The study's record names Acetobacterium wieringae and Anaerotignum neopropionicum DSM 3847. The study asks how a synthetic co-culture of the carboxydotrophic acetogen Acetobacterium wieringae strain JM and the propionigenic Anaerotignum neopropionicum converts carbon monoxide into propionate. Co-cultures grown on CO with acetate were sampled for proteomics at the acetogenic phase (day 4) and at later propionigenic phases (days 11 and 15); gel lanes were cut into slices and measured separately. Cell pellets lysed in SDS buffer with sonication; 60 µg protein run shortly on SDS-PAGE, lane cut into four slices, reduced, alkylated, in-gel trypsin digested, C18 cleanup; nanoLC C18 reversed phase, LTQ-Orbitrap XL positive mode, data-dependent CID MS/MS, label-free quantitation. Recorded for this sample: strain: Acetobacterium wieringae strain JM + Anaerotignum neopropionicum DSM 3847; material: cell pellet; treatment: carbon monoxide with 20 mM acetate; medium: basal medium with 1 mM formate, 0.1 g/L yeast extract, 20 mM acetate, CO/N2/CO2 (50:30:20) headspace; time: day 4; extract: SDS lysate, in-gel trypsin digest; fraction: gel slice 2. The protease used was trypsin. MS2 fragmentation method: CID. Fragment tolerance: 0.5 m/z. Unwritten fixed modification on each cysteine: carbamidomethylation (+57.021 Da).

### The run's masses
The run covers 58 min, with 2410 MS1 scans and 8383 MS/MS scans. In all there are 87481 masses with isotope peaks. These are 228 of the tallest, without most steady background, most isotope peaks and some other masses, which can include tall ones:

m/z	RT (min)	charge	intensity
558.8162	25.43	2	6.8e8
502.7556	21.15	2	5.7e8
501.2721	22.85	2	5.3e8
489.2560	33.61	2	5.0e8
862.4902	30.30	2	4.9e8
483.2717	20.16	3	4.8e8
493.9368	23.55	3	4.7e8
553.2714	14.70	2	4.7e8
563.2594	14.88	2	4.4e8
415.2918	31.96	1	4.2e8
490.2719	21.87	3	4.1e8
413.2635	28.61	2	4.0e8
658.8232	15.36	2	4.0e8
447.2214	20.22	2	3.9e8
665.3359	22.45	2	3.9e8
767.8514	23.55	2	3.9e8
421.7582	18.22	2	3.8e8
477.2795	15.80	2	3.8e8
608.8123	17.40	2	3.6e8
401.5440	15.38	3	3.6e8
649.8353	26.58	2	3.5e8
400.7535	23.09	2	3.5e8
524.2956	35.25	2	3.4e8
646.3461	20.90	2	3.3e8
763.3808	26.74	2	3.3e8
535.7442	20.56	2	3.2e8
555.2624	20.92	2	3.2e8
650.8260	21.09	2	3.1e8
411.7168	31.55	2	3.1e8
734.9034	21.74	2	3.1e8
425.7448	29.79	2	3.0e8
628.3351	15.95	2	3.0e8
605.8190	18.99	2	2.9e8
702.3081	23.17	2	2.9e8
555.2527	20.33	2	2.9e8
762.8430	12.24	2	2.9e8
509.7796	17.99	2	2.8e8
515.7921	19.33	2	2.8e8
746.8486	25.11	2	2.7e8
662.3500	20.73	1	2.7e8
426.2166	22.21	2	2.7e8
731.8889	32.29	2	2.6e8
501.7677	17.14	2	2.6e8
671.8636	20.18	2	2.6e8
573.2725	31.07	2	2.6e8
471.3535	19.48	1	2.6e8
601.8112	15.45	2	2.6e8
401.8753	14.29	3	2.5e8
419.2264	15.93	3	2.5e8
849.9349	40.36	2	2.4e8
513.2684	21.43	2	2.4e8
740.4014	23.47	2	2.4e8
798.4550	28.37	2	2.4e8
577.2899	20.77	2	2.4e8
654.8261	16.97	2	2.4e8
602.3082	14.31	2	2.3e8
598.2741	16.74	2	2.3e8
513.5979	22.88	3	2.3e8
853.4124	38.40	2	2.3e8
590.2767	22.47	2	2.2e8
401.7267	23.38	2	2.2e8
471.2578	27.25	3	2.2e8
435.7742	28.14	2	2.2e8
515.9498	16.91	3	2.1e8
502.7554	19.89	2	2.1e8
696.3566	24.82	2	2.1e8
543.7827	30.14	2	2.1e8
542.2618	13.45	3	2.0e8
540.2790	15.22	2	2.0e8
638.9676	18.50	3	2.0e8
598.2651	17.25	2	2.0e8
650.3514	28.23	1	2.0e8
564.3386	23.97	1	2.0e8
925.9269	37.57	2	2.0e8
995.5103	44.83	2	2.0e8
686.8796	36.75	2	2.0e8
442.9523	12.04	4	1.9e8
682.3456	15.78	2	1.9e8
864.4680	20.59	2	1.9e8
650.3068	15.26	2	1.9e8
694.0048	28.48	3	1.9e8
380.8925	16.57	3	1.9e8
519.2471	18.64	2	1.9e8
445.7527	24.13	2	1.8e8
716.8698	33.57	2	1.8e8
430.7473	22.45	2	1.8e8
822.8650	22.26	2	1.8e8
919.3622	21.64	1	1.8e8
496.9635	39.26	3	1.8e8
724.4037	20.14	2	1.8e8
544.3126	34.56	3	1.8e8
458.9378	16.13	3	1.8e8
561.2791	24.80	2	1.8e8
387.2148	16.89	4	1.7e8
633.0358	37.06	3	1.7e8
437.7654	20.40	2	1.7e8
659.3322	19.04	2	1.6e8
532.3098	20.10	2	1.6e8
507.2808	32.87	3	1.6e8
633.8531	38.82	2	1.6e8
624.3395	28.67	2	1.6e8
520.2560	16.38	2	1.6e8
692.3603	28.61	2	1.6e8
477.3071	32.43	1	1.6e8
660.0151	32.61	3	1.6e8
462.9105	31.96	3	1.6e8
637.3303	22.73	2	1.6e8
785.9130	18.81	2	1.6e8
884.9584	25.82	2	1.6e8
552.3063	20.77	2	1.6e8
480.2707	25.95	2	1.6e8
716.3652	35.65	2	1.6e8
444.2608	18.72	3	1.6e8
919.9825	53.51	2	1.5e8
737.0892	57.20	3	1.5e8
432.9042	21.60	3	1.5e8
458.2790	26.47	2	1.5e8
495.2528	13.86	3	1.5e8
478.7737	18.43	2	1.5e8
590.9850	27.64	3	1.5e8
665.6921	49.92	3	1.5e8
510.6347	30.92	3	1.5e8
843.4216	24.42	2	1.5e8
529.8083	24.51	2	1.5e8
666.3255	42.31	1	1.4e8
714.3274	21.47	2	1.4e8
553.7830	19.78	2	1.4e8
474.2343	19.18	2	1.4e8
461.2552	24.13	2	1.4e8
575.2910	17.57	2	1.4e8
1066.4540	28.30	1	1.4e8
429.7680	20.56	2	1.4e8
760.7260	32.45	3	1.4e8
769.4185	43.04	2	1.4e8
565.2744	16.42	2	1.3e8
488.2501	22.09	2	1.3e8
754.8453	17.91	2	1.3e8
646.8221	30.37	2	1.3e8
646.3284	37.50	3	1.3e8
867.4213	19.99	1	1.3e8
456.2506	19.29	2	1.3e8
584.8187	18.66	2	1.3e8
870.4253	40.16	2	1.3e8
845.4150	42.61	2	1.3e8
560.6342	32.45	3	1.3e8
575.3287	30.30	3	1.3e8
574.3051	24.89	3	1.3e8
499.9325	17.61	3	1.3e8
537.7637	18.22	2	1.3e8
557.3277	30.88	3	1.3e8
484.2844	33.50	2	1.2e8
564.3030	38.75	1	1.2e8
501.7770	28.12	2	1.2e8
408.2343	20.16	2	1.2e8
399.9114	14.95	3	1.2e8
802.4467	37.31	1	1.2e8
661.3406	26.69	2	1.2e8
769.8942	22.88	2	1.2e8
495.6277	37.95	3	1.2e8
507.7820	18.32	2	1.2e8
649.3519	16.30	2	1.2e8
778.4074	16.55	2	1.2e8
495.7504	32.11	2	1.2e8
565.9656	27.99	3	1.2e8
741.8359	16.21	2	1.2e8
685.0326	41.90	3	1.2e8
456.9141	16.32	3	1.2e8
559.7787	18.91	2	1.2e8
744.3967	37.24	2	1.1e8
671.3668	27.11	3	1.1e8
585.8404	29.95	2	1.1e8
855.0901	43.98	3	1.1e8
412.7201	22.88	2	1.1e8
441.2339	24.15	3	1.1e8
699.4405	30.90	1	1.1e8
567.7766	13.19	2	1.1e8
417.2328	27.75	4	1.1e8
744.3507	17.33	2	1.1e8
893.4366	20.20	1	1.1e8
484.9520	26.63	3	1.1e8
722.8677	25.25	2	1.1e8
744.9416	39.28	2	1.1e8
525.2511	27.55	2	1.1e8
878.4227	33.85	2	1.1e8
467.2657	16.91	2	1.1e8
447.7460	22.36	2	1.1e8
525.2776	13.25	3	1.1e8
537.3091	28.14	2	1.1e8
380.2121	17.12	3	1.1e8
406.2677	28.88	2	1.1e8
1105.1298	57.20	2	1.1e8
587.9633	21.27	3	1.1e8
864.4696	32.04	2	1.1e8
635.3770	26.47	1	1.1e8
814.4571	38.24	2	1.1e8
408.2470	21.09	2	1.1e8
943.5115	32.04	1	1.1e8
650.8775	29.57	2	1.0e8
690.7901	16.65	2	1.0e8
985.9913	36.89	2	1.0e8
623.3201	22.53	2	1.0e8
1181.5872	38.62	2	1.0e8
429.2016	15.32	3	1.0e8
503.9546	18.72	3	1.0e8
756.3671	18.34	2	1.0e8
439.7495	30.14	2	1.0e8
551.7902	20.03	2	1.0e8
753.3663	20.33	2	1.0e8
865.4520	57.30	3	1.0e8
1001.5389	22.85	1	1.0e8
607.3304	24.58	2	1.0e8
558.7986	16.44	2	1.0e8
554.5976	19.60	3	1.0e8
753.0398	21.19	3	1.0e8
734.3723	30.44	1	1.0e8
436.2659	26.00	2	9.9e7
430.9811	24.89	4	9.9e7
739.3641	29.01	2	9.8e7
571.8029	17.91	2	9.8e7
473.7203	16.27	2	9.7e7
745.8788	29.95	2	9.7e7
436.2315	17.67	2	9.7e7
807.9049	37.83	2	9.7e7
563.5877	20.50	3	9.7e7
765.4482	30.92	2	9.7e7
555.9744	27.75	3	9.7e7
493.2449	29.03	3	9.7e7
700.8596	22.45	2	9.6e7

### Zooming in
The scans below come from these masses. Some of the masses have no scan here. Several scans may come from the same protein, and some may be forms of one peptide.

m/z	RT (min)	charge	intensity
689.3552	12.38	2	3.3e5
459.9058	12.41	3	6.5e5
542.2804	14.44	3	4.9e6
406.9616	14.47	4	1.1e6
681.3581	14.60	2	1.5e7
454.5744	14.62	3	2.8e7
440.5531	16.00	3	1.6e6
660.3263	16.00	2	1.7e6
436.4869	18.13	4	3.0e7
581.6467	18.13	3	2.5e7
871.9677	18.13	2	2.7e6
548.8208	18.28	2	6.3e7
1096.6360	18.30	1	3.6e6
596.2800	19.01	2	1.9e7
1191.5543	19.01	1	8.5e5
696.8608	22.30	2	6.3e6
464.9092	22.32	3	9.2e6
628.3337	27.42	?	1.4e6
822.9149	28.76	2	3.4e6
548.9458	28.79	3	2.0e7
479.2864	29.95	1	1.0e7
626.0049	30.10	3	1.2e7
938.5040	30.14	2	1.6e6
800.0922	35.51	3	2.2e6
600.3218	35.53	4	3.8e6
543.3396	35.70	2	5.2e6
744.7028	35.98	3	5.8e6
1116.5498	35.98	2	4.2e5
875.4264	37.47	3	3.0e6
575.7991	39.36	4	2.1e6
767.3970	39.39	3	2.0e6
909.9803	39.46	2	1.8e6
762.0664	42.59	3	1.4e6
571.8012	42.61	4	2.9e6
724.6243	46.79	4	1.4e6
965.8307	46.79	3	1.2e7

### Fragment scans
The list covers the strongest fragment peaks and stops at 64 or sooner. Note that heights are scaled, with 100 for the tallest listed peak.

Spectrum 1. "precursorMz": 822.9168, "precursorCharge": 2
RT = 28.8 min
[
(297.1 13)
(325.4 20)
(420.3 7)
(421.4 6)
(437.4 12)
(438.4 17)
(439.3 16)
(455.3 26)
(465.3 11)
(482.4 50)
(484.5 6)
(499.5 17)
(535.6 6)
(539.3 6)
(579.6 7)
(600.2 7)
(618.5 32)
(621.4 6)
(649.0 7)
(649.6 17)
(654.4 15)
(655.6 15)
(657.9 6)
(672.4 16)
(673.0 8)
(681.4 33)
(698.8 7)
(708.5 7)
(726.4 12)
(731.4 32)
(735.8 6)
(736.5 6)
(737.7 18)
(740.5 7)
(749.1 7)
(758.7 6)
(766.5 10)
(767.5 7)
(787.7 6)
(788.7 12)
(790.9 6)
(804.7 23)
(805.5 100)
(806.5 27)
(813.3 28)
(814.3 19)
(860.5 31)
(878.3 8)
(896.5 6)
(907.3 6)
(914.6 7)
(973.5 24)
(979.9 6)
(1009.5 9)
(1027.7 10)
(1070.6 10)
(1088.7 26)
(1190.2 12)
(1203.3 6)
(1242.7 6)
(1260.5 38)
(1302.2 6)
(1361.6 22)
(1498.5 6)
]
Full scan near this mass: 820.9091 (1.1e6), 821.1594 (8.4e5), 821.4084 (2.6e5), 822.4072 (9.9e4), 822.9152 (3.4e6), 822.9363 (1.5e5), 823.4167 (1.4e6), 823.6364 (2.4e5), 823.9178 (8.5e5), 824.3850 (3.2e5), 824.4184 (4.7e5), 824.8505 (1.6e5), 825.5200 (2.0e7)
Peaks accounted for: y(4)-H2O = 437.4; y(4) = 455.3; b(6)-H2O = 539.3; y(5)-H2O = 600.2; y(5) = 618.5; b(7)-H2O = 654.4; b(7) = 672.4; y(12)++ = 681.4; y(6) = 731.4; y(14)++ = 766.5; y(7) = 860.5; b(9)-H2O = 896.5; b(9) = 914.6; y(8) = 973.5; b(10)-H2O = 1009.5; b(10) = 1027.7; y(9)-H2O = 1070.6; y(9) = 1088.7; y(11)-H2O = 1242.7; y(11) = 1260.5; y(12) or b(13) = 1361.6
Rank 1: LGITGDDLELYGNHK
Confidence in the match: very high

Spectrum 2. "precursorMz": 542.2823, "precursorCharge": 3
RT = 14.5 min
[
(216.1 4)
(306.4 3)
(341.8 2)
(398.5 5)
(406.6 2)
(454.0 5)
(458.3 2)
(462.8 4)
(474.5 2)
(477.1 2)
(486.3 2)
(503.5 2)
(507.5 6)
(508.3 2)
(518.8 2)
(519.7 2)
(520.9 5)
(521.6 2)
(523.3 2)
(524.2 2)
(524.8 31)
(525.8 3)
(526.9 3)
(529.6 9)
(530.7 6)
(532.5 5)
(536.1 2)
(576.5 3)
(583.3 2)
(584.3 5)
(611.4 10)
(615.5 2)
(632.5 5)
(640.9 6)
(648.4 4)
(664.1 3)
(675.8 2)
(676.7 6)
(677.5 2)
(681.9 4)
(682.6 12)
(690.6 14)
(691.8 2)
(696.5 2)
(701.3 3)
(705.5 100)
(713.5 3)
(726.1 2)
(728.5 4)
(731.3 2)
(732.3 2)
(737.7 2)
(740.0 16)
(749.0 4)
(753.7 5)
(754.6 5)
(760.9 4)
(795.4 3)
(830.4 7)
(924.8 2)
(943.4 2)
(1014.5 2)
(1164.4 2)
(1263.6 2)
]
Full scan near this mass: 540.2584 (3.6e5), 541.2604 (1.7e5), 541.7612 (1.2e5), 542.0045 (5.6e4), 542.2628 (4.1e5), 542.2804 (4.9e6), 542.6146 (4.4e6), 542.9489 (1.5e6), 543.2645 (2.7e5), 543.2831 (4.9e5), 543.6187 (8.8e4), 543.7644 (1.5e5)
Peaks accounted for: b(2) = 216.1; y(5)++ = 306.4; y(6)++ = 341.8; y(8)++ = 462.8; b(12)++ = 576.5; y(11)++ = 584.3; y(5) = 611.4; b(13)++ = 640.9; y(12)++ = 648.4; y(6) = 682.6; b(14)++ = 690.6; b(8) = 701.3; y(14)++ = 705.5; b(15)++ = 740.0; y(7) = 795.4; b(9) = 830.4; b(10) = 943.4; b(11) = 1014.5; b(13)-NH3 = 1263.6
Rank 1: SQGGKGGEELAHEVVK
Confidence in the match: very high

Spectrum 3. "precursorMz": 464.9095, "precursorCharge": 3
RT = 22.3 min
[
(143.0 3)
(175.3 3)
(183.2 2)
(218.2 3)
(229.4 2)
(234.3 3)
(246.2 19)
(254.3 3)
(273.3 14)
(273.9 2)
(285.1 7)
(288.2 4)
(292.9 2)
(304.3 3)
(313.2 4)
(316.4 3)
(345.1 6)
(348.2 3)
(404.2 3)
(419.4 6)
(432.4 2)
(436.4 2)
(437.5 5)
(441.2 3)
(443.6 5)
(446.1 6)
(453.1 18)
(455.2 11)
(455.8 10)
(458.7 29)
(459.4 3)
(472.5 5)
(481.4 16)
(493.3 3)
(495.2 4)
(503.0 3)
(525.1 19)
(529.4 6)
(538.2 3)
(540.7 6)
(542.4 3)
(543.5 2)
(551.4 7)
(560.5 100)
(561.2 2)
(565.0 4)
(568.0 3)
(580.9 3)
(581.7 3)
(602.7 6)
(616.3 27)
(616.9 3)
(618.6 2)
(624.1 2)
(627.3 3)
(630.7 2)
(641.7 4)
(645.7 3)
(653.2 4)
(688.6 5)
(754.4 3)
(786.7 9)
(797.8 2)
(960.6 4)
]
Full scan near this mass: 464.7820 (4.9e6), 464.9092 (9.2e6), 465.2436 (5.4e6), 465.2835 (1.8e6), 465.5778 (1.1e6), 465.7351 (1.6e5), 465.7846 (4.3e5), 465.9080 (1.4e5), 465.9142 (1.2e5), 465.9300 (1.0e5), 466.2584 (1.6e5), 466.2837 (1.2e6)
Peaks accounted for: y(1) = 175.3; a(2) = 246.2; y(4)++ = 273.3; b(3) = 345.1; y(8)++ or b(9)++ = 481.4; y(9)++ = 525.1; y(10)++ = 560.5; y(11)++ = 616.9
Rank 1: CLASSLTDLKER
Confidence in the match: very high

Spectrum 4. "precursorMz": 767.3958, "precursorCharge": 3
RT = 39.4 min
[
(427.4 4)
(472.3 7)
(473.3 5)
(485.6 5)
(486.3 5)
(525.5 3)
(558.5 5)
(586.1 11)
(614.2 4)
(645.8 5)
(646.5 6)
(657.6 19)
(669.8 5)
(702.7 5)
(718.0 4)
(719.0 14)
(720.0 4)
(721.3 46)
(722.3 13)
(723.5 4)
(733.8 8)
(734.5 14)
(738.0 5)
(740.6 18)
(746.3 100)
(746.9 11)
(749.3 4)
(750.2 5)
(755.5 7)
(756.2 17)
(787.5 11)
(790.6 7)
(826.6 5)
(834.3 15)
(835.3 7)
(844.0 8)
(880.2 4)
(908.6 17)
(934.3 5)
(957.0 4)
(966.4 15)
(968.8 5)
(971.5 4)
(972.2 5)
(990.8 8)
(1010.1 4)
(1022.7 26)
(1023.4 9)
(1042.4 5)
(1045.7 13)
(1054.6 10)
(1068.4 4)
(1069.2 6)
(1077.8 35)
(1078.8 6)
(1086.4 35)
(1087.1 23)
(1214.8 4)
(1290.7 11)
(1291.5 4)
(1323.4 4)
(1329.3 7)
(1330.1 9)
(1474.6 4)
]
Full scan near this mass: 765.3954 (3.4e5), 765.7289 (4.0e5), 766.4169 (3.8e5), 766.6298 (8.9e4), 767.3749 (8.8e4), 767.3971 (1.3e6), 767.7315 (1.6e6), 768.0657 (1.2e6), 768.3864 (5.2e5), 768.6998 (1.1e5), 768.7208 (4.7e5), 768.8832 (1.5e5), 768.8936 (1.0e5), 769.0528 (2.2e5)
Peaks accounted for: b(5) = 614.2; y(11)++ = 645.8; y(6) = 721.3; y(6) M+1 = 722.3; b(13)++ = 733.8; y(13)++ = 738.0; y(14)++ = 787.5; b(14)++ = 790.6; y(7) = 834.3; y(7) M+1 = 835.3; y(15)++ = 844.0; y(16)++ = 908.6; y(17)++ = 966.4; y(8) = 971.5; y(18)++ = 1022.7; b(19)++ = 1077.8; y(9) = 1086.4; b(11) = 1214.8; y(11) = 1290.7; y(11) M+1 = 1291.5; y(13) = 1474.6
Rank 1: KQLDEIVALGFDHLPVCM[+15.9949]AK
Confidence in the match: very high

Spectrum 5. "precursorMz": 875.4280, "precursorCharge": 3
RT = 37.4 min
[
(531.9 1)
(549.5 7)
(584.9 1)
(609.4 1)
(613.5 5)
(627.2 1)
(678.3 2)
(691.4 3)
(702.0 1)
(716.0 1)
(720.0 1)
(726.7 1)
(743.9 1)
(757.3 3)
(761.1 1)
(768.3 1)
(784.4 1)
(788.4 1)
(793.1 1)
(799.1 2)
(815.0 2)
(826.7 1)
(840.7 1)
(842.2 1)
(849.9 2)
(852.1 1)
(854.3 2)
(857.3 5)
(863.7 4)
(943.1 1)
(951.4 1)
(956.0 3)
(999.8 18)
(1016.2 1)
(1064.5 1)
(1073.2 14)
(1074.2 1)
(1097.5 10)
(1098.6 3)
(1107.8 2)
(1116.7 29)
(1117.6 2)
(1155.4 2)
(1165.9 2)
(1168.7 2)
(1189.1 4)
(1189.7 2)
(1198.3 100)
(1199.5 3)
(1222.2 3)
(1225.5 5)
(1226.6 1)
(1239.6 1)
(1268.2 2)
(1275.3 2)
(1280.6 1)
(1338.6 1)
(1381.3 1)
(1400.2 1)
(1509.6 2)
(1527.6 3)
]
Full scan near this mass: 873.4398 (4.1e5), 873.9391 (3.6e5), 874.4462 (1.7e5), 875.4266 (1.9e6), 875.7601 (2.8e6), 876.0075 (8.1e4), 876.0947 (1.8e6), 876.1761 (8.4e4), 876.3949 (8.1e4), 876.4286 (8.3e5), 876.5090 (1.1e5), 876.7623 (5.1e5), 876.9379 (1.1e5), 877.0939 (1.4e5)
Peaks accounted for: y(11)++ = 613.5; b(12)-H2O++ = 691.4; y(6) = 757.3; y(17)++ = 956.0; y(18)++ = 999.8; y(19)++ = 1073.2; y(9) = 1097.5; y(9) M+1 = 1098.6; y(20)++ = 1116.7; b(10)-H2O = 1155.4; y(21)-H2O++ = 1189.1; y(21)++ = 1198.3; y(11) = 1225.5; y(11) M+1 = 1226.6; b(14) = 1527.6
Rank 1: TQYSFSDDQTLLGAPQDFNIHVK
Confidence in the match: very high

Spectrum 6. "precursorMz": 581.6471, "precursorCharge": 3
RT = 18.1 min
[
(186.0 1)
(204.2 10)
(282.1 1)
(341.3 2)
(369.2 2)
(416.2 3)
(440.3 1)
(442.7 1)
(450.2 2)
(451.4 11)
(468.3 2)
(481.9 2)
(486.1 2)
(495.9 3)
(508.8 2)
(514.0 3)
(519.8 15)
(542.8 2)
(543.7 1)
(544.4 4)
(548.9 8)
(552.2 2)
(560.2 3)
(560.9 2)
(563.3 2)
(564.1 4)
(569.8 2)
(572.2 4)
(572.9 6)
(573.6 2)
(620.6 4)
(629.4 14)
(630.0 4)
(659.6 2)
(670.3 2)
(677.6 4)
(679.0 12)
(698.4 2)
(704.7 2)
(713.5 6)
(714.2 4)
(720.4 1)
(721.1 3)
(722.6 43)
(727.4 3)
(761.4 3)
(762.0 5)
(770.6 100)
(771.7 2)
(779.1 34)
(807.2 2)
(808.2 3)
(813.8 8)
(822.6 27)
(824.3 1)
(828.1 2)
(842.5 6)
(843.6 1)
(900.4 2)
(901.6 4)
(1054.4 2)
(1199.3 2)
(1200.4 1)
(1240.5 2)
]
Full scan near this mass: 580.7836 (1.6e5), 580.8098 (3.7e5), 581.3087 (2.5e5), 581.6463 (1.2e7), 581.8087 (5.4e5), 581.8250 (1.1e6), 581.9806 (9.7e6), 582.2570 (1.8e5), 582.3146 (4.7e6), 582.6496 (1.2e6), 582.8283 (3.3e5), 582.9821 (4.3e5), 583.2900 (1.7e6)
Peaks accounted for: y(2) = 204.2; y(4) = 416.2; y(8)++ = 451.4; y(9)++ = 508.8; y(14)+++ = 519.8; y(5) = 544.4; y(15)+++ = 548.9; y(10)++ = 572.9; y(11)++ = 629.4; y(6) = 659.6; y(12)++ = 679.0; y(13)++ = 722.6; b(7) = 727.4; b(14)++ = 770.6; y(14)++ = 779.1; y(15)-H2O++ = 813.8; y(15)++ = 822.6; b(8) = 842.5; b(8) M+1 = 843.6; y(8) = 901.6
Rank 1: VSLSVLKDNQDKPDGK
Confidence in the match: very high

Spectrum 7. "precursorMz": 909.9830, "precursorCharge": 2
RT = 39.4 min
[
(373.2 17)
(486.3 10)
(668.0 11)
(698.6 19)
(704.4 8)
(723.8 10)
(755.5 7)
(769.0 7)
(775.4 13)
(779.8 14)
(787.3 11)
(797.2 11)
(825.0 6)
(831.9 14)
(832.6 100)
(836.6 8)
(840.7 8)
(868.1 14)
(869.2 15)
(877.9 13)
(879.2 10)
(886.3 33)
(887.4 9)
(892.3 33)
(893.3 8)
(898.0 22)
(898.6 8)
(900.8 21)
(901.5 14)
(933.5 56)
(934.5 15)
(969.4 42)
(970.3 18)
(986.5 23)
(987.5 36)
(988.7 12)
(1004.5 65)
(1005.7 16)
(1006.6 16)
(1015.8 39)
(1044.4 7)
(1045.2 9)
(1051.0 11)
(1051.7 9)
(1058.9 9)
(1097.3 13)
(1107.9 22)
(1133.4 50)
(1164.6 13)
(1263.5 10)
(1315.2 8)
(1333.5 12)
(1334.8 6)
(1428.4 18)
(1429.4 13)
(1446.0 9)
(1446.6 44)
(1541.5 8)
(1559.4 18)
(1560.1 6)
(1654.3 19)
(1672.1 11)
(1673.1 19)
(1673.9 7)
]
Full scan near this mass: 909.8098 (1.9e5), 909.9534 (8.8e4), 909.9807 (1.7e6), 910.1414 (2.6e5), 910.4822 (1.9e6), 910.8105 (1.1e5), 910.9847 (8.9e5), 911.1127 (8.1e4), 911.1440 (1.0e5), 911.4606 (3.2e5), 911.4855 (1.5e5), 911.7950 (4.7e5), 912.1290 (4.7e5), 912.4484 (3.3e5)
Peaks accounted for: y(3) = 373.2; y(4) = 486.3; y(6) = 704.4; y(7) = 775.4; a(8) = 787.3; b(8)-H2O = 797.2; y(16)++ = 825.0; y(8) = 832.6; b(9) = 886.3; b(9) M+1 = 887.4; precursor-H2O++ = 900.8; y(9) = 933.5; y(9) M+1 = 934.5; b(10)-H2O = 969.4; b(10)-H2O M+1 = 970.3; y(10)-H2O = 986.5; b(10) = 987.5; b(10) M+1 = 988.7; y(10) = 1004.5; y(10) M+1 = 1005.7; b(11) = 1044.4; y(11) = 1133.4; b(14) = 1333.5; b(15) = 1446.6; b(16)-H2O = 1541.5
Rank 1: AVTADDLEATGAM[+15.9949]ALLLK
Confidence in the match: very high

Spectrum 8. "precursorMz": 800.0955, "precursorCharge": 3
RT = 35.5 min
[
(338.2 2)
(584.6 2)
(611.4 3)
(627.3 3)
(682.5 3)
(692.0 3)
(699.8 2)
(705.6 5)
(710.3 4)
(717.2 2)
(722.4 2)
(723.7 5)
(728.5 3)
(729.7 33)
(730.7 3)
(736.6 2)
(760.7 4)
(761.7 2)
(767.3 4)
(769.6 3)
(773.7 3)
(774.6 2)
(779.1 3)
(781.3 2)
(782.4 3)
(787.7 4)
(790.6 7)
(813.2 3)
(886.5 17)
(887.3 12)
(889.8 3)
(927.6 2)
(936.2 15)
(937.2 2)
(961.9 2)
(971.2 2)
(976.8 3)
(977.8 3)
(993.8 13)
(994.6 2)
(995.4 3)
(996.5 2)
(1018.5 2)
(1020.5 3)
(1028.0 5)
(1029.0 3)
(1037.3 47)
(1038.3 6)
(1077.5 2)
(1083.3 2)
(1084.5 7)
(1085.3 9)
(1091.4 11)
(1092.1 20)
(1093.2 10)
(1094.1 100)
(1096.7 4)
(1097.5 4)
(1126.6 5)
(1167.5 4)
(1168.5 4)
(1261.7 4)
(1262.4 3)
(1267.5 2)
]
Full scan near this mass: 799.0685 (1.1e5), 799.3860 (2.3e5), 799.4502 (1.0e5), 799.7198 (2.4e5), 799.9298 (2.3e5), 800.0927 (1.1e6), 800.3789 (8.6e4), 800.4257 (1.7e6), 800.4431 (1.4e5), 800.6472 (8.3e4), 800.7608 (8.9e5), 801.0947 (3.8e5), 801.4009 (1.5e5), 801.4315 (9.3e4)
Relative to scan 2, this peptide measures about 773.44 Da heavier. Shared peaks include that scan's y(5), y(6) and y(14)++. Moved by the same mass, divided by the ion's charge: that scan's b(15)++ to 1126.6 (b(22)++ here).
Peaks accounted for: y(5) = 611.4; b(6) = 627.3; y(6) = 682.5; y(14)++ = 705.6; y(21)+++ = 729.7; y(15)++ = 769.6; y(17)++ = 886.5; y(18)++ = 936.2; y(19)++ = 993.8; y(20)++ = 1037.3; b(22)++ = 1126.6; y(11) = 1167.5
Rank 1: VILSDVFSQGGKGGEELAHEVVK
Confidence in the match: very high

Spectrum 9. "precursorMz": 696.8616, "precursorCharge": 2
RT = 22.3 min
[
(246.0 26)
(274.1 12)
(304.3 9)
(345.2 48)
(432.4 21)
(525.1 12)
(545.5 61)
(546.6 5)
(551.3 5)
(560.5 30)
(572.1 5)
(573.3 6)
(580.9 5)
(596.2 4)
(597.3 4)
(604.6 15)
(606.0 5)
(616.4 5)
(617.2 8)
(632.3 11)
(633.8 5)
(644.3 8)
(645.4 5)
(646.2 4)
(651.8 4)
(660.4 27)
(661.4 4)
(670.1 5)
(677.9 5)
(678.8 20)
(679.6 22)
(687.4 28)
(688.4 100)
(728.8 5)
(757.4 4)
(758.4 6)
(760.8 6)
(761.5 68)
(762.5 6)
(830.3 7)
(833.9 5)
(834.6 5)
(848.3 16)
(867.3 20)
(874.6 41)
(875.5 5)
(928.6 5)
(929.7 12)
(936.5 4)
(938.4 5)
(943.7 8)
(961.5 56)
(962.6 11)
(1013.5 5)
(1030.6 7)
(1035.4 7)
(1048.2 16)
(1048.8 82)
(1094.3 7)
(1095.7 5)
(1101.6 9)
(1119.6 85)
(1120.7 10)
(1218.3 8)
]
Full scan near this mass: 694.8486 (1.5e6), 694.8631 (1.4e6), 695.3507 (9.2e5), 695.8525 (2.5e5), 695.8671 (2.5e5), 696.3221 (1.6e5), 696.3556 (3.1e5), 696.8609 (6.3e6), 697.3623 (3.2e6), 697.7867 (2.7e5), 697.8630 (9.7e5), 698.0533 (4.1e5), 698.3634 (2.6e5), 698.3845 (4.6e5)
The same neutral mass as scan 3, at another charge and at about the same time. The peaks in common include scan 3's b(3), y(9)++, y(10)++ and y(11)++.
Peaks accounted for: a(2) = 246.0; b(2) = 274.1; y(2) = 304.3; b(3) = 345.2; y(3) or b(4) = 432.4; y(9)++ = 525.1; y(4) or b(10)++ = 545.5; y(10)++ = 560.5; y(11)++ = 617.2; b(6) = 632.3; y(5) = 660.4; y(5) M+1 = 661.4; precursor-H2O++ = 688.4; y(6) = 761.5; y(6) M+1 = 762.5; b(8) = 848.3; y(7) = 874.6; y(7) M+1 = 875.5; y(8) or b(9) = 961.5; y(9)-H2O = 1030.6; y(9) = 1048.8; y(10)-H2O = 1101.6; y(10) = 1119.6; y(10) M+1 = 1120.7
Rank 1: CLASSLTDLKER
Confidence in the match: very high

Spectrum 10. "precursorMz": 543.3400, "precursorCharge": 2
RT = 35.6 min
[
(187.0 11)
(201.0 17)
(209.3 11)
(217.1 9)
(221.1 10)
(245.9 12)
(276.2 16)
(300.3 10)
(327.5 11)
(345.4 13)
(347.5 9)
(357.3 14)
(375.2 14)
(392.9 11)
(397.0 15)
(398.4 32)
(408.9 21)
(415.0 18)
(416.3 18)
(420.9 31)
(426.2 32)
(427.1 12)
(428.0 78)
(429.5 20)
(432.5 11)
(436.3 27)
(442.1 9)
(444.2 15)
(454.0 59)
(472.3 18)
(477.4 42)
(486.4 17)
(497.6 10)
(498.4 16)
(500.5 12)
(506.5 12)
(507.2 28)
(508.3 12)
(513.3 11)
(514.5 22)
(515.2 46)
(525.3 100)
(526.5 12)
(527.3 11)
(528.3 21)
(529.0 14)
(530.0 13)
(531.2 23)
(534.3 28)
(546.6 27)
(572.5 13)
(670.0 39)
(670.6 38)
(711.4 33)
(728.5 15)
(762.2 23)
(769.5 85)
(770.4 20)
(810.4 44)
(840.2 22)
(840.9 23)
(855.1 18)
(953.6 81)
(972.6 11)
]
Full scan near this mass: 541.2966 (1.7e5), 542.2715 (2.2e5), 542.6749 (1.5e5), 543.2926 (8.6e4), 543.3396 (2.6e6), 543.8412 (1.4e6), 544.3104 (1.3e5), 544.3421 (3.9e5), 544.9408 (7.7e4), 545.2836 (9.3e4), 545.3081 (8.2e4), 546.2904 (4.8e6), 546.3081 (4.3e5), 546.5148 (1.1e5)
Peaks accounted for: y(2) = 245.9; b(2) = 276.2; b(3)-H2O = 357.3; b(3) = 375.2; y(4) = 416.3; b(8)++ = 420.9; a(4) = 444.2; b(4) = 472.3; b(9)++ = 477.4; y(5) = 515.2; precursor-H2O++ = 534.3; y(7) = 711.4; b(7) = 769.5; b(7) M+1 = 770.4; y(8) = 810.4; b(9) = 953.6
Rank 1: FKVPVVVALN
Confidence in the match: very high

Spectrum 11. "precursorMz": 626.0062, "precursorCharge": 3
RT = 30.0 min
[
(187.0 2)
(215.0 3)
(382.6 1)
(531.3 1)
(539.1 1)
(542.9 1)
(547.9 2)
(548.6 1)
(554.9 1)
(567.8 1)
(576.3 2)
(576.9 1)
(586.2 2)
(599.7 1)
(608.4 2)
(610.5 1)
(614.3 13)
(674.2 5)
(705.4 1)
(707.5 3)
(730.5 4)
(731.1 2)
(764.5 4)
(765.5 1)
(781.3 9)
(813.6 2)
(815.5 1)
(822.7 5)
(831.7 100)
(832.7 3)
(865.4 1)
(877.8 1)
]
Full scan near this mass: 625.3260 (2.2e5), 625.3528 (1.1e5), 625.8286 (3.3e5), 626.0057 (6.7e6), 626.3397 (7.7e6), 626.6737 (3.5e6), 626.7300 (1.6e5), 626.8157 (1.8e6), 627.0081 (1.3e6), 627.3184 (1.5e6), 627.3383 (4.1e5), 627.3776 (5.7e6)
Peaks accounted for: b(2) = 215.0; b(10)-H2O++ = 547.9; y(12)++ = 674.2; y(6) = 707.5; y(13)++ = 730.5; y(7) = 764.5; y(7) M+1 = 765.5; y(14)++ = 781.3; y(15)-H2O++ = 822.7; y(15)++ = 831.7
Rank 1: TITTLREPSLGPCFGVK
Confidence in the match: very high

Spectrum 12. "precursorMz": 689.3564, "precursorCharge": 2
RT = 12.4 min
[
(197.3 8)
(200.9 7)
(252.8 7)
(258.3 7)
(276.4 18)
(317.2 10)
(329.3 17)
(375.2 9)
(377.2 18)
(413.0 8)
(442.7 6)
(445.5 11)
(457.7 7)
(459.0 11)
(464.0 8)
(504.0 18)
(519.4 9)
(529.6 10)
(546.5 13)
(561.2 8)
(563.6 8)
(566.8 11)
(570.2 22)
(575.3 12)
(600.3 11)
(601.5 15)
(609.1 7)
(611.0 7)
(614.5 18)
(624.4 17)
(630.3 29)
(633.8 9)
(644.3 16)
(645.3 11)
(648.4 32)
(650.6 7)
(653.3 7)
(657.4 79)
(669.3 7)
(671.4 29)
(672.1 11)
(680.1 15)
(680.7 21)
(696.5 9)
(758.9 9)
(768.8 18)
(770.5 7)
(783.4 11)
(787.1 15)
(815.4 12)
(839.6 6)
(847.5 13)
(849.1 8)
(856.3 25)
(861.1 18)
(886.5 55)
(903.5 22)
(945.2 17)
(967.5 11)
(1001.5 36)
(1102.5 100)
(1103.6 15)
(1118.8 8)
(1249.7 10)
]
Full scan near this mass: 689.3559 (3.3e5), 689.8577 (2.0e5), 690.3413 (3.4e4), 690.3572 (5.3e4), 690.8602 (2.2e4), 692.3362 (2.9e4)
Peaks accounted for: b(2)-H2O = 258.3; b(2) = 276.4; b(3) = 377.2; y(5) = 546.5; precursor-H2O++ = 680.7; y(7)-NH3 = 770.5; b(7)-NH3 = 815.4; y(8) = 886.5; b(8) = 903.5; y(9) = 1001.5; y(10) = 1102.5; y(10) M+1 = 1103.6
Rank 1: M[+15.9949]KTDVQIAQEAK
Confidence in the match: very high

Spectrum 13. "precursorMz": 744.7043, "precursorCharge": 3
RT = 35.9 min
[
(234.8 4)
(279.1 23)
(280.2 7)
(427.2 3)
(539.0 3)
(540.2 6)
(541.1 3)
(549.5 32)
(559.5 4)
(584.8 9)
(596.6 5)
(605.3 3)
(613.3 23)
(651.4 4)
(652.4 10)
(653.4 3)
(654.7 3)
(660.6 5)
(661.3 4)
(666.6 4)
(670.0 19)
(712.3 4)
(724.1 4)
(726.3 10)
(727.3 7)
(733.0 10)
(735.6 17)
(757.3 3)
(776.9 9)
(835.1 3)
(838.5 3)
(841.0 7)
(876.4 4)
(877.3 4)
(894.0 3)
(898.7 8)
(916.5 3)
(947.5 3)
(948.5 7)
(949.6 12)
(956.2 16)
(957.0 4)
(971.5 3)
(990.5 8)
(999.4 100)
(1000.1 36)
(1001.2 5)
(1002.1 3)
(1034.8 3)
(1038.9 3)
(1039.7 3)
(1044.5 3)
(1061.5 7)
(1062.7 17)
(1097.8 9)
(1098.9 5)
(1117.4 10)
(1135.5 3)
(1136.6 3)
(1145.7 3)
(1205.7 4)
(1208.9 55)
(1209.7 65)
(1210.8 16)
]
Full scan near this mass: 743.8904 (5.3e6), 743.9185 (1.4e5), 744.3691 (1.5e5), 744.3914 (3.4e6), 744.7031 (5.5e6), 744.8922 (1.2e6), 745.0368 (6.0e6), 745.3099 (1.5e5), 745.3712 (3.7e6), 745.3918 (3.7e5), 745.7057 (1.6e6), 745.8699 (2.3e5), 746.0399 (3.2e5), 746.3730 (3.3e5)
Compared with scan 5, the neutral mass is about 392.17 Da lighter. The peaks in common include scan 5's y(6), y(9), y(11)++, y(17)++ and y(18)++. Shifted by that mass: scan 5's b(14) to 1135.5 (b(11) here).
Peaks accounted for: y(9)++ = 549.5; y(10)++ = 584.8; y(11)++ = 613.3; y(12)++ = 670.0; y(13)++ = 726.3; y(6) = 757.3; y(14)++ = 776.9; y(15)++ = 841.0; b(8)-H2O = 876.4; y(16)++ = 898.7; y(17)++ = 956.2; b(9)-NH3 or y(18)-H2O++ = 990.5; y(18)++ = 999.4; y(9) = 1097.8; y(9) M+1 = 1098.9; b(11)-H2O = 1117.4; b(11) = 1135.5
Rank 1: SFSDDQTLLGAPQDFNIHVK
Confidence in the match: very high

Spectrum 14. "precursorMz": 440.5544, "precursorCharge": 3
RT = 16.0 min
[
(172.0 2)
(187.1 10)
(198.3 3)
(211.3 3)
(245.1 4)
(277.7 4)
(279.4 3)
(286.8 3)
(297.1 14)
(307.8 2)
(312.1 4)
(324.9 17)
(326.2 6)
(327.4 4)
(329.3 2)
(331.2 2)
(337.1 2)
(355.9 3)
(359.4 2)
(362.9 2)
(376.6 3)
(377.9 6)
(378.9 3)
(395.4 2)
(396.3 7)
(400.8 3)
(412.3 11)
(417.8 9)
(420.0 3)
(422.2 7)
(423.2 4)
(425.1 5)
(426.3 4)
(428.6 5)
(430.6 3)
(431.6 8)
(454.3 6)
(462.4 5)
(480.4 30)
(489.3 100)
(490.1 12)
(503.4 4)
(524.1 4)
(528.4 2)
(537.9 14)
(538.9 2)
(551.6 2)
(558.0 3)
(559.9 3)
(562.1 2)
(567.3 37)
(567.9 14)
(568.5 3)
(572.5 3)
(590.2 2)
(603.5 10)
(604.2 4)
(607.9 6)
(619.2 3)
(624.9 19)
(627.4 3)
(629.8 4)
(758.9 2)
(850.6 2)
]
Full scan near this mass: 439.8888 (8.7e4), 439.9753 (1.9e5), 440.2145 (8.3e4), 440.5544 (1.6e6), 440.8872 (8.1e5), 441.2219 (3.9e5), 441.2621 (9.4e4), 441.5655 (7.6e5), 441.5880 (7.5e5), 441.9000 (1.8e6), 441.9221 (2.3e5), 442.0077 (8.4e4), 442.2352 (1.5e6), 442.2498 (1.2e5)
Peaks accounted for: b(2) = 187.1; y(8)-H2O++ = 480.4; y(8)++ = 489.3; y(10)++ = 567.3; y(5) = 572.5; b(6) = 619.2; y(11)++ = 624.9
Rank 1: ADGVEFEPEAKK
Confidence in the match: very high

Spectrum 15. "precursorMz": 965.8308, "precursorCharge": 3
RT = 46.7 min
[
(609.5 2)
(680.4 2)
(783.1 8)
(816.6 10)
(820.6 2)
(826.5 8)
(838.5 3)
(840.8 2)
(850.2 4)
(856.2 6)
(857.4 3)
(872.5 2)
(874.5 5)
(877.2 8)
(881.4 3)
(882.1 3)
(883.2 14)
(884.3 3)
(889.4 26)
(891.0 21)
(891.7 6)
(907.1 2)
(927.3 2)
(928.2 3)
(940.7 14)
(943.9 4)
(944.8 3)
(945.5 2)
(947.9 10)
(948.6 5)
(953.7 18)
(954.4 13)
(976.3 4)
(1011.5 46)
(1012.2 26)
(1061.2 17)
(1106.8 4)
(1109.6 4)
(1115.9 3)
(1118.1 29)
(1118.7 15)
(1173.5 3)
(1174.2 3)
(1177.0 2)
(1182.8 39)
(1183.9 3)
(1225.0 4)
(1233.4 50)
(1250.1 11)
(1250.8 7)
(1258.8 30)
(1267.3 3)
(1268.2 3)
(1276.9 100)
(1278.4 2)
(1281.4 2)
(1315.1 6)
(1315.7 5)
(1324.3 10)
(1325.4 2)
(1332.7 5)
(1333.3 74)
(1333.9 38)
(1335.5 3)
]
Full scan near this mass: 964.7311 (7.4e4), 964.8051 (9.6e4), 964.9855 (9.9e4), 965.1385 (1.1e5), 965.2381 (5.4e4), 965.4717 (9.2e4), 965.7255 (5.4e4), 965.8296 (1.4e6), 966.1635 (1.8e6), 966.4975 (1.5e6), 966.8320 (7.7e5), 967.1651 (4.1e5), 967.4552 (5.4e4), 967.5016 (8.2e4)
Peaks accounted for: y(15)++ = 826.5; b(8) = 874.5; y(7) = 881.4; y(25)+++ = 889.4; y(16)++ = 891.0; y(17)++ = 940.7; y(19)++ = 1011.5; y(20)++ = 1061.2; y(21)++ = 1118.1; y(22)++ = 1182.8; y(23)++ = 1233.4; y(24)++ = 1276.9; y(25)-H2O++ = 1324.3; y(25)++ = 1333.3
Rank 1: TELSTENVAAVESGSANLIQHLENLQK
Confidence in the match: very high

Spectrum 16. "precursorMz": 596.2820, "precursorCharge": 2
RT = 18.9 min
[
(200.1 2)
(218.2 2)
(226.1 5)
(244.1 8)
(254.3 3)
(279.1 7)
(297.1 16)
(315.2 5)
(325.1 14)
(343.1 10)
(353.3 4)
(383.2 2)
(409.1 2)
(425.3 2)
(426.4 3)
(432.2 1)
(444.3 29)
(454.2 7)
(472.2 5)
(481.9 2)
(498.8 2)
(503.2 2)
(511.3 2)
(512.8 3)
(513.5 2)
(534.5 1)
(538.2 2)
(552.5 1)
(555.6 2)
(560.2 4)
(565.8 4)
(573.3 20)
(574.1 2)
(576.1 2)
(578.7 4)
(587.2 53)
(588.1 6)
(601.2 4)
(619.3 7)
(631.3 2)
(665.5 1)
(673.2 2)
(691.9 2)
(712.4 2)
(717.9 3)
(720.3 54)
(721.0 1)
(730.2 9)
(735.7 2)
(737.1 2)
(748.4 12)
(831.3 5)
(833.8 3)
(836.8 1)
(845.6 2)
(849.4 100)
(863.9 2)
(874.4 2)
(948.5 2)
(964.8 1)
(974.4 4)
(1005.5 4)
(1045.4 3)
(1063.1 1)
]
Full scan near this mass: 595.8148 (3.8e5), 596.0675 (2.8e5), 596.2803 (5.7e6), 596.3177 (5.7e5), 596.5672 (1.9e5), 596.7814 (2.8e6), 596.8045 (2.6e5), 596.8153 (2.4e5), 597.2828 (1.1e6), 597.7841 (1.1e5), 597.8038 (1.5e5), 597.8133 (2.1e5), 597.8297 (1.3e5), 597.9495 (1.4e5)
Against scan 14, this peptide measures about 128.09 Da lighter. Shared peaks include scan 14's b(6). Moved by the same mass, divided by the ion's charge: that scan's y(5) to 444.3 (y(4) here), y(8)++ to 425.3 (y(7)++ here).
Peaks accounted for: y(2) = 218.2; b(3)-H2O = 226.1; b(3) = 244.1; a(4) = 315.2; b(4)-H2O = 325.1; b(4) = 343.1; y(7)++ = 425.3; y(4) = 444.3; b(5)-H2O = 454.2; b(5) = 472.2; y(5) = 573.3; precursor-H2O++ = 587.2; b(6)-H2O = 601.2; b(6) = 619.3; y(6) = 720.3; b(7) = 748.4; y(7) = 849.4; b(9) = 974.4; y(9) = 1005.5; b(10) = 1045.4
Rank 1: ADGVEFEPEAK
Confidence in the match: very high

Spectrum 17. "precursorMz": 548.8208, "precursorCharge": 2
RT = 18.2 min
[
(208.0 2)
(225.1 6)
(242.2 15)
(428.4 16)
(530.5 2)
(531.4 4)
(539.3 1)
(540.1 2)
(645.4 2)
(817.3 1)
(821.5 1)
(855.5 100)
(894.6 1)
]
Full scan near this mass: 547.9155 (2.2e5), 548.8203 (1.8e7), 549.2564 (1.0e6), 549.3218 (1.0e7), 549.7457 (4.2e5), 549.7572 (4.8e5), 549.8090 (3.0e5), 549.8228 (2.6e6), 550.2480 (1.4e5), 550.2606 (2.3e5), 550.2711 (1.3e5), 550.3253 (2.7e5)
Peaks accounted for: b(2)-NH3 = 225.1; b(2) = 242.2; y(8)++ or y(4)-H2O = 428.4; y(6) = 645.4; b(8) = 821.5; y(8) = 855.5
Rank 1: LQPIAQVAEK
Confidence in the match: high

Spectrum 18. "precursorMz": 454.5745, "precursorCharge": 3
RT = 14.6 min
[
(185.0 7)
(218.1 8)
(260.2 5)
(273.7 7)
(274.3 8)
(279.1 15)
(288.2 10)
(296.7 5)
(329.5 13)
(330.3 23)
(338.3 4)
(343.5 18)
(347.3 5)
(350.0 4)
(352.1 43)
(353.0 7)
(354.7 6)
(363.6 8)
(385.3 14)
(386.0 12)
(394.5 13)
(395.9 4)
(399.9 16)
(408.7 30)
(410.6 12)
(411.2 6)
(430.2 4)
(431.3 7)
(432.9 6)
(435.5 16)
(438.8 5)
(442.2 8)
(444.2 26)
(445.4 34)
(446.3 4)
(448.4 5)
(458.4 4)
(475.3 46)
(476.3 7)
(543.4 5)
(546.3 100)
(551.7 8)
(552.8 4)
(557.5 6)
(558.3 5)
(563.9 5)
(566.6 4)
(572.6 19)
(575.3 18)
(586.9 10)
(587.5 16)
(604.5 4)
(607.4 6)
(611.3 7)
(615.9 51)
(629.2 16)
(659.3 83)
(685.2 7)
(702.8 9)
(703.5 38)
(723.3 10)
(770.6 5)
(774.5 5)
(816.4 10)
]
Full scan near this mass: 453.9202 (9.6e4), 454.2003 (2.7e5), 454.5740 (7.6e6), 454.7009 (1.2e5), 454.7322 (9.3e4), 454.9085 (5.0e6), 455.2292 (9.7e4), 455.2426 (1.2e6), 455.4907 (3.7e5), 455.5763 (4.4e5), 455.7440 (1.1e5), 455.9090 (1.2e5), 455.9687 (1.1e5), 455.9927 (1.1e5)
Peaks accounted for: y(2) = 218.1; b(2) = 260.2; b(5)++ = 288.2; y(6)++ or y(3)-NH3 = 330.3; y(3) = 347.3; b(6)++ = 352.1; y(7)-H2O++ = 385.3; y(7)++ = 394.5; b(7)-H2O++ = 399.9; b(7)++ = 408.7; b(8)++ or y(8)++ = 444.2; y(4) = 475.3; y(5) = 546.3; b(5) = 575.3; y(11)++ = 615.9; y(6) = 659.3; b(6) = 703.5; b(7) = 816.4
Rank 1: MKTDVQIAQEAK
Confidence in the match: very high

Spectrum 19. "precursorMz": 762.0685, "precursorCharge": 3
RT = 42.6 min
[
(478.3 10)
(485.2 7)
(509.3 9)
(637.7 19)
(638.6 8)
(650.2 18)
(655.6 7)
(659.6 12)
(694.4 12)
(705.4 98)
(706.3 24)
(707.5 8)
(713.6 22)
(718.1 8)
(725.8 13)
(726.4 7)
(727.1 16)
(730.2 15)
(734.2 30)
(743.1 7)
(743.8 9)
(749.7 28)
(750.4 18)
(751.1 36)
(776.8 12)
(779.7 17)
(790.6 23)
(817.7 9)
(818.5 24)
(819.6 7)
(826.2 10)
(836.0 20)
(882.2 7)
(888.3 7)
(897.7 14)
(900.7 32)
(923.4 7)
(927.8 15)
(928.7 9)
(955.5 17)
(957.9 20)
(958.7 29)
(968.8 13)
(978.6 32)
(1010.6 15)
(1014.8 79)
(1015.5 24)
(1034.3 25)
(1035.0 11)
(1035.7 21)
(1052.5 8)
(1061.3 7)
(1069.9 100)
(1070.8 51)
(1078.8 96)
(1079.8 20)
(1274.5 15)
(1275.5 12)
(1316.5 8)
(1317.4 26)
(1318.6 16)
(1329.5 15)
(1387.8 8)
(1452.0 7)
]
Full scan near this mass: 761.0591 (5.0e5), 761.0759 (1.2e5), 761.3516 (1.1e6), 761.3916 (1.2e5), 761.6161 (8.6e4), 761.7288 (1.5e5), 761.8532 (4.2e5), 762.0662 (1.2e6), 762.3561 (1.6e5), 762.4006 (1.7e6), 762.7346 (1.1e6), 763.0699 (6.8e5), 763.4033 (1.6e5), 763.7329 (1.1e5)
Relative to scan 4, the neutral mass is about 15.98 Da lighter. Recurring here: that scan's b(13)++ and b(14)++. Moved by the same mass, divided by the ion's charge: that scan's b(19)++ to 1069.9, y(6) to 705.4, y(7) to 818.5, y(8) to 955.5, y(11) to 1274.5.
Peaks accounted for: b(4) = 485.2; y(4) = 509.3; y(12)++ = 694.4; y(6) = 705.4; y(6) M+1 = 706.3; y(13)++ = 730.2; b(13)++ = 734.2; y(14)++ = 779.7; b(14)++ = 790.6; y(7) = 818.5; y(7) M+1 = 819.6; y(15)++ = 836.0; b(8) = 897.7; y(16)++ = 900.7; y(8) = 955.5; y(17)++ = 957.9; b(17)++ = 968.8; b(9) = 1010.6; y(18)++ = 1014.8; b(18)++ = 1034.3; y(9)-H2O = 1052.5; b(19)++ = 1069.9; y(19)++ = 1078.8; y(11) = 1274.5; y(11) M+1 = 1275.5; y(12) = 1387.8
Rank 1: KQLDEIVALGFDHLPVCMAK
Confidence in the match: very high

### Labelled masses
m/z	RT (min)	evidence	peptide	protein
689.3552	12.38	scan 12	M[+15.9949]KTDVQIAQEAK	Formate--tetrahydrofolate ligase (A0A1F2PFH9)
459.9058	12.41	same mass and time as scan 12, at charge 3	M[+15.9949]KTDVQIAQEAK	Formate--tetrahydrofolate ligase (A0A1F2PFH9)
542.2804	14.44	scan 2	SQGGKGGEELAHEVVK	Formate--tetrahydrofolate ligase (A0A1F2PFH9)
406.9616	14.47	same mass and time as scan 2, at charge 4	SQGGKGGEELAHEVVK	Formate--tetrahydrofolate ligase (A0A1F2PFH9)
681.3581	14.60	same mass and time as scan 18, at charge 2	MKTDVQIAQEAK	Formate--tetrahydrofolate ligase (A0A1F2PFH9)
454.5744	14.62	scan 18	MKTDVQIAQEAK	Formate--tetrahydrofolate ligase (A0A1F2PFH9)
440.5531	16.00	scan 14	ADGVEFEPEAKK	Formate--tetrahydrofolate ligase (A0A1F2PFH9)
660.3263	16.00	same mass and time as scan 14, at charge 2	ADGVEFEPEAKK	Formate--tetrahydrofolate ligase (A0A1F2PFH9)
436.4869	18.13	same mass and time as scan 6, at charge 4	VSLSVLKDNQDKPDGK	Formate--tetrahydrofolate ligase (A0A1F2PFH9)
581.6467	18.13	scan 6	VSLSVLKDNQDKPDGK	Formate--tetrahydrofolate ligase (A0A1F2PFH9)
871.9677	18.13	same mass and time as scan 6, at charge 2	VSLSVLKDNQDKPDGK	Formate--tetrahydrofolate ligase (A0A1F2PFH9)
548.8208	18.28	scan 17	LQPIAQVAEK	Formate--tetrahydrofolate ligase (A0A1F2PFH9)
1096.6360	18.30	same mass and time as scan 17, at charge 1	LQPIAQVAEK	Formate--tetrahydrofolate ligase (A0A1F2PFH9)
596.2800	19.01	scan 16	ADGVEFEPEAK	Formate--tetrahydrofolate ligase (A0A1F2PFH9)
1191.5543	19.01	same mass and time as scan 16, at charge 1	ADGVEFEPEAK	Formate--tetrahydrofolate ligase (A0A1F2PFH9)
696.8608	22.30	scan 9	CLASSLTDLKER	Formate--tetrahydrofolate ligase (A0A1F2PFH9)
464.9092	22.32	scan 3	CLASSLTDLKER	Formate--tetrahydrofolate ligase (A0A1F2PFH9)
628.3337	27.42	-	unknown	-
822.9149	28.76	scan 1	LGITGDDLELYGNHK	Formate--tetrahydrofolate ligase (A0A1F2PFH9)
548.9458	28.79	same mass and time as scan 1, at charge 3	LGITGDDLELYGNHK	Formate--tetrahydrofolate ligase (A0A1F2PFH9)
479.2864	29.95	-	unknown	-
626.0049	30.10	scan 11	TITTLREPSLGPCFGVK	Formate--tetrahydrofolate ligase (A0A1F2PFH9)
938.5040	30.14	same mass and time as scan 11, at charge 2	TITTLREPSLGPCFGVK	Formate--tetrahydrofolate ligase (A0A1F2PFH9)
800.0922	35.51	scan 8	VILSDVFSQGGKGGEELAHEVVK	Formate--tetrahydrofolate ligase (A0A1F2PFH9)
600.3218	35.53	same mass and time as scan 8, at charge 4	VILSDVFSQGGKGGEELAHEVVK	Formate--tetrahydrofolate ligase (A0A1F2PFH9)
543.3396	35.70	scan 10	FKVPVVVALN	Formate--tetrahydrofolate ligase (A0A1F2PFH9)
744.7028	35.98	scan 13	SFSDDQTLLGAPQDFNIHVK	Formate--tetrahydrofolate ligase (A0A1F2PFH9)
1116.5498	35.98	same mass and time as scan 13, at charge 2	SFSDDQTLLGAPQDFNIHVK	Formate--tetrahydrofolate ligase (A0A1F2PFH9)
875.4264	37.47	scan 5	TQYSFSDDQTLLGAPQDFNIHVK	Formate--tetrahydrofolate ligase (A0A1F2PFH9)
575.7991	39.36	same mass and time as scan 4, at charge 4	KQLDEIVALGFDHLPVCM[+15.9949]AK	Formate--tetrahydrofolate ligase (A0A1F2PFH9)
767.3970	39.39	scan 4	KQLDEIVALGFDHLPVCM[+15.9949]AK	Formate--tetrahydrofolate ligase (A0A1F2PFH9)
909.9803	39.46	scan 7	AVTADDLEATGAM[+15.9949]ALLLK	Formate--tetrahydrofolate ligase (A0A1F2PFH9)
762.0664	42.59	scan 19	KQLDEIVALGFDHLPVCMAK	Formate--tetrahydrofolate ligase (A0A1F2PFH9)
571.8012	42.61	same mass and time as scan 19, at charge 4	KQLDEIVALGFDHLPVCMAK	Formate--tetrahydrofolate ligase (A0A1F2PFH9)
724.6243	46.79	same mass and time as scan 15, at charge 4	TELSTENVAAVESGSANLIQHLENLQK	Formate--tetrahydrofolate ligase (A0A1F2PFH9)
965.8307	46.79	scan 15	TELSTENVAAVESGSANLIQHLENLQK	Formate--tetrahydrofolate ligase (A0A1F2PFH9)

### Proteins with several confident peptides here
- Scans 1, 2, 3, 4, 5, 6, 7, 8, 9, 10, 11, 12, 13, 14, 15, 16, 17, 18 and 19: 16 peptides of Formate--tetrahydrofolate ligase (fhs_3, A0A1F2PFH9). These scans cover residues 1-37, 40-55, 89-105, 207-218, 232-249, 343-379, 403-425 and 458-511 of its 556 residues.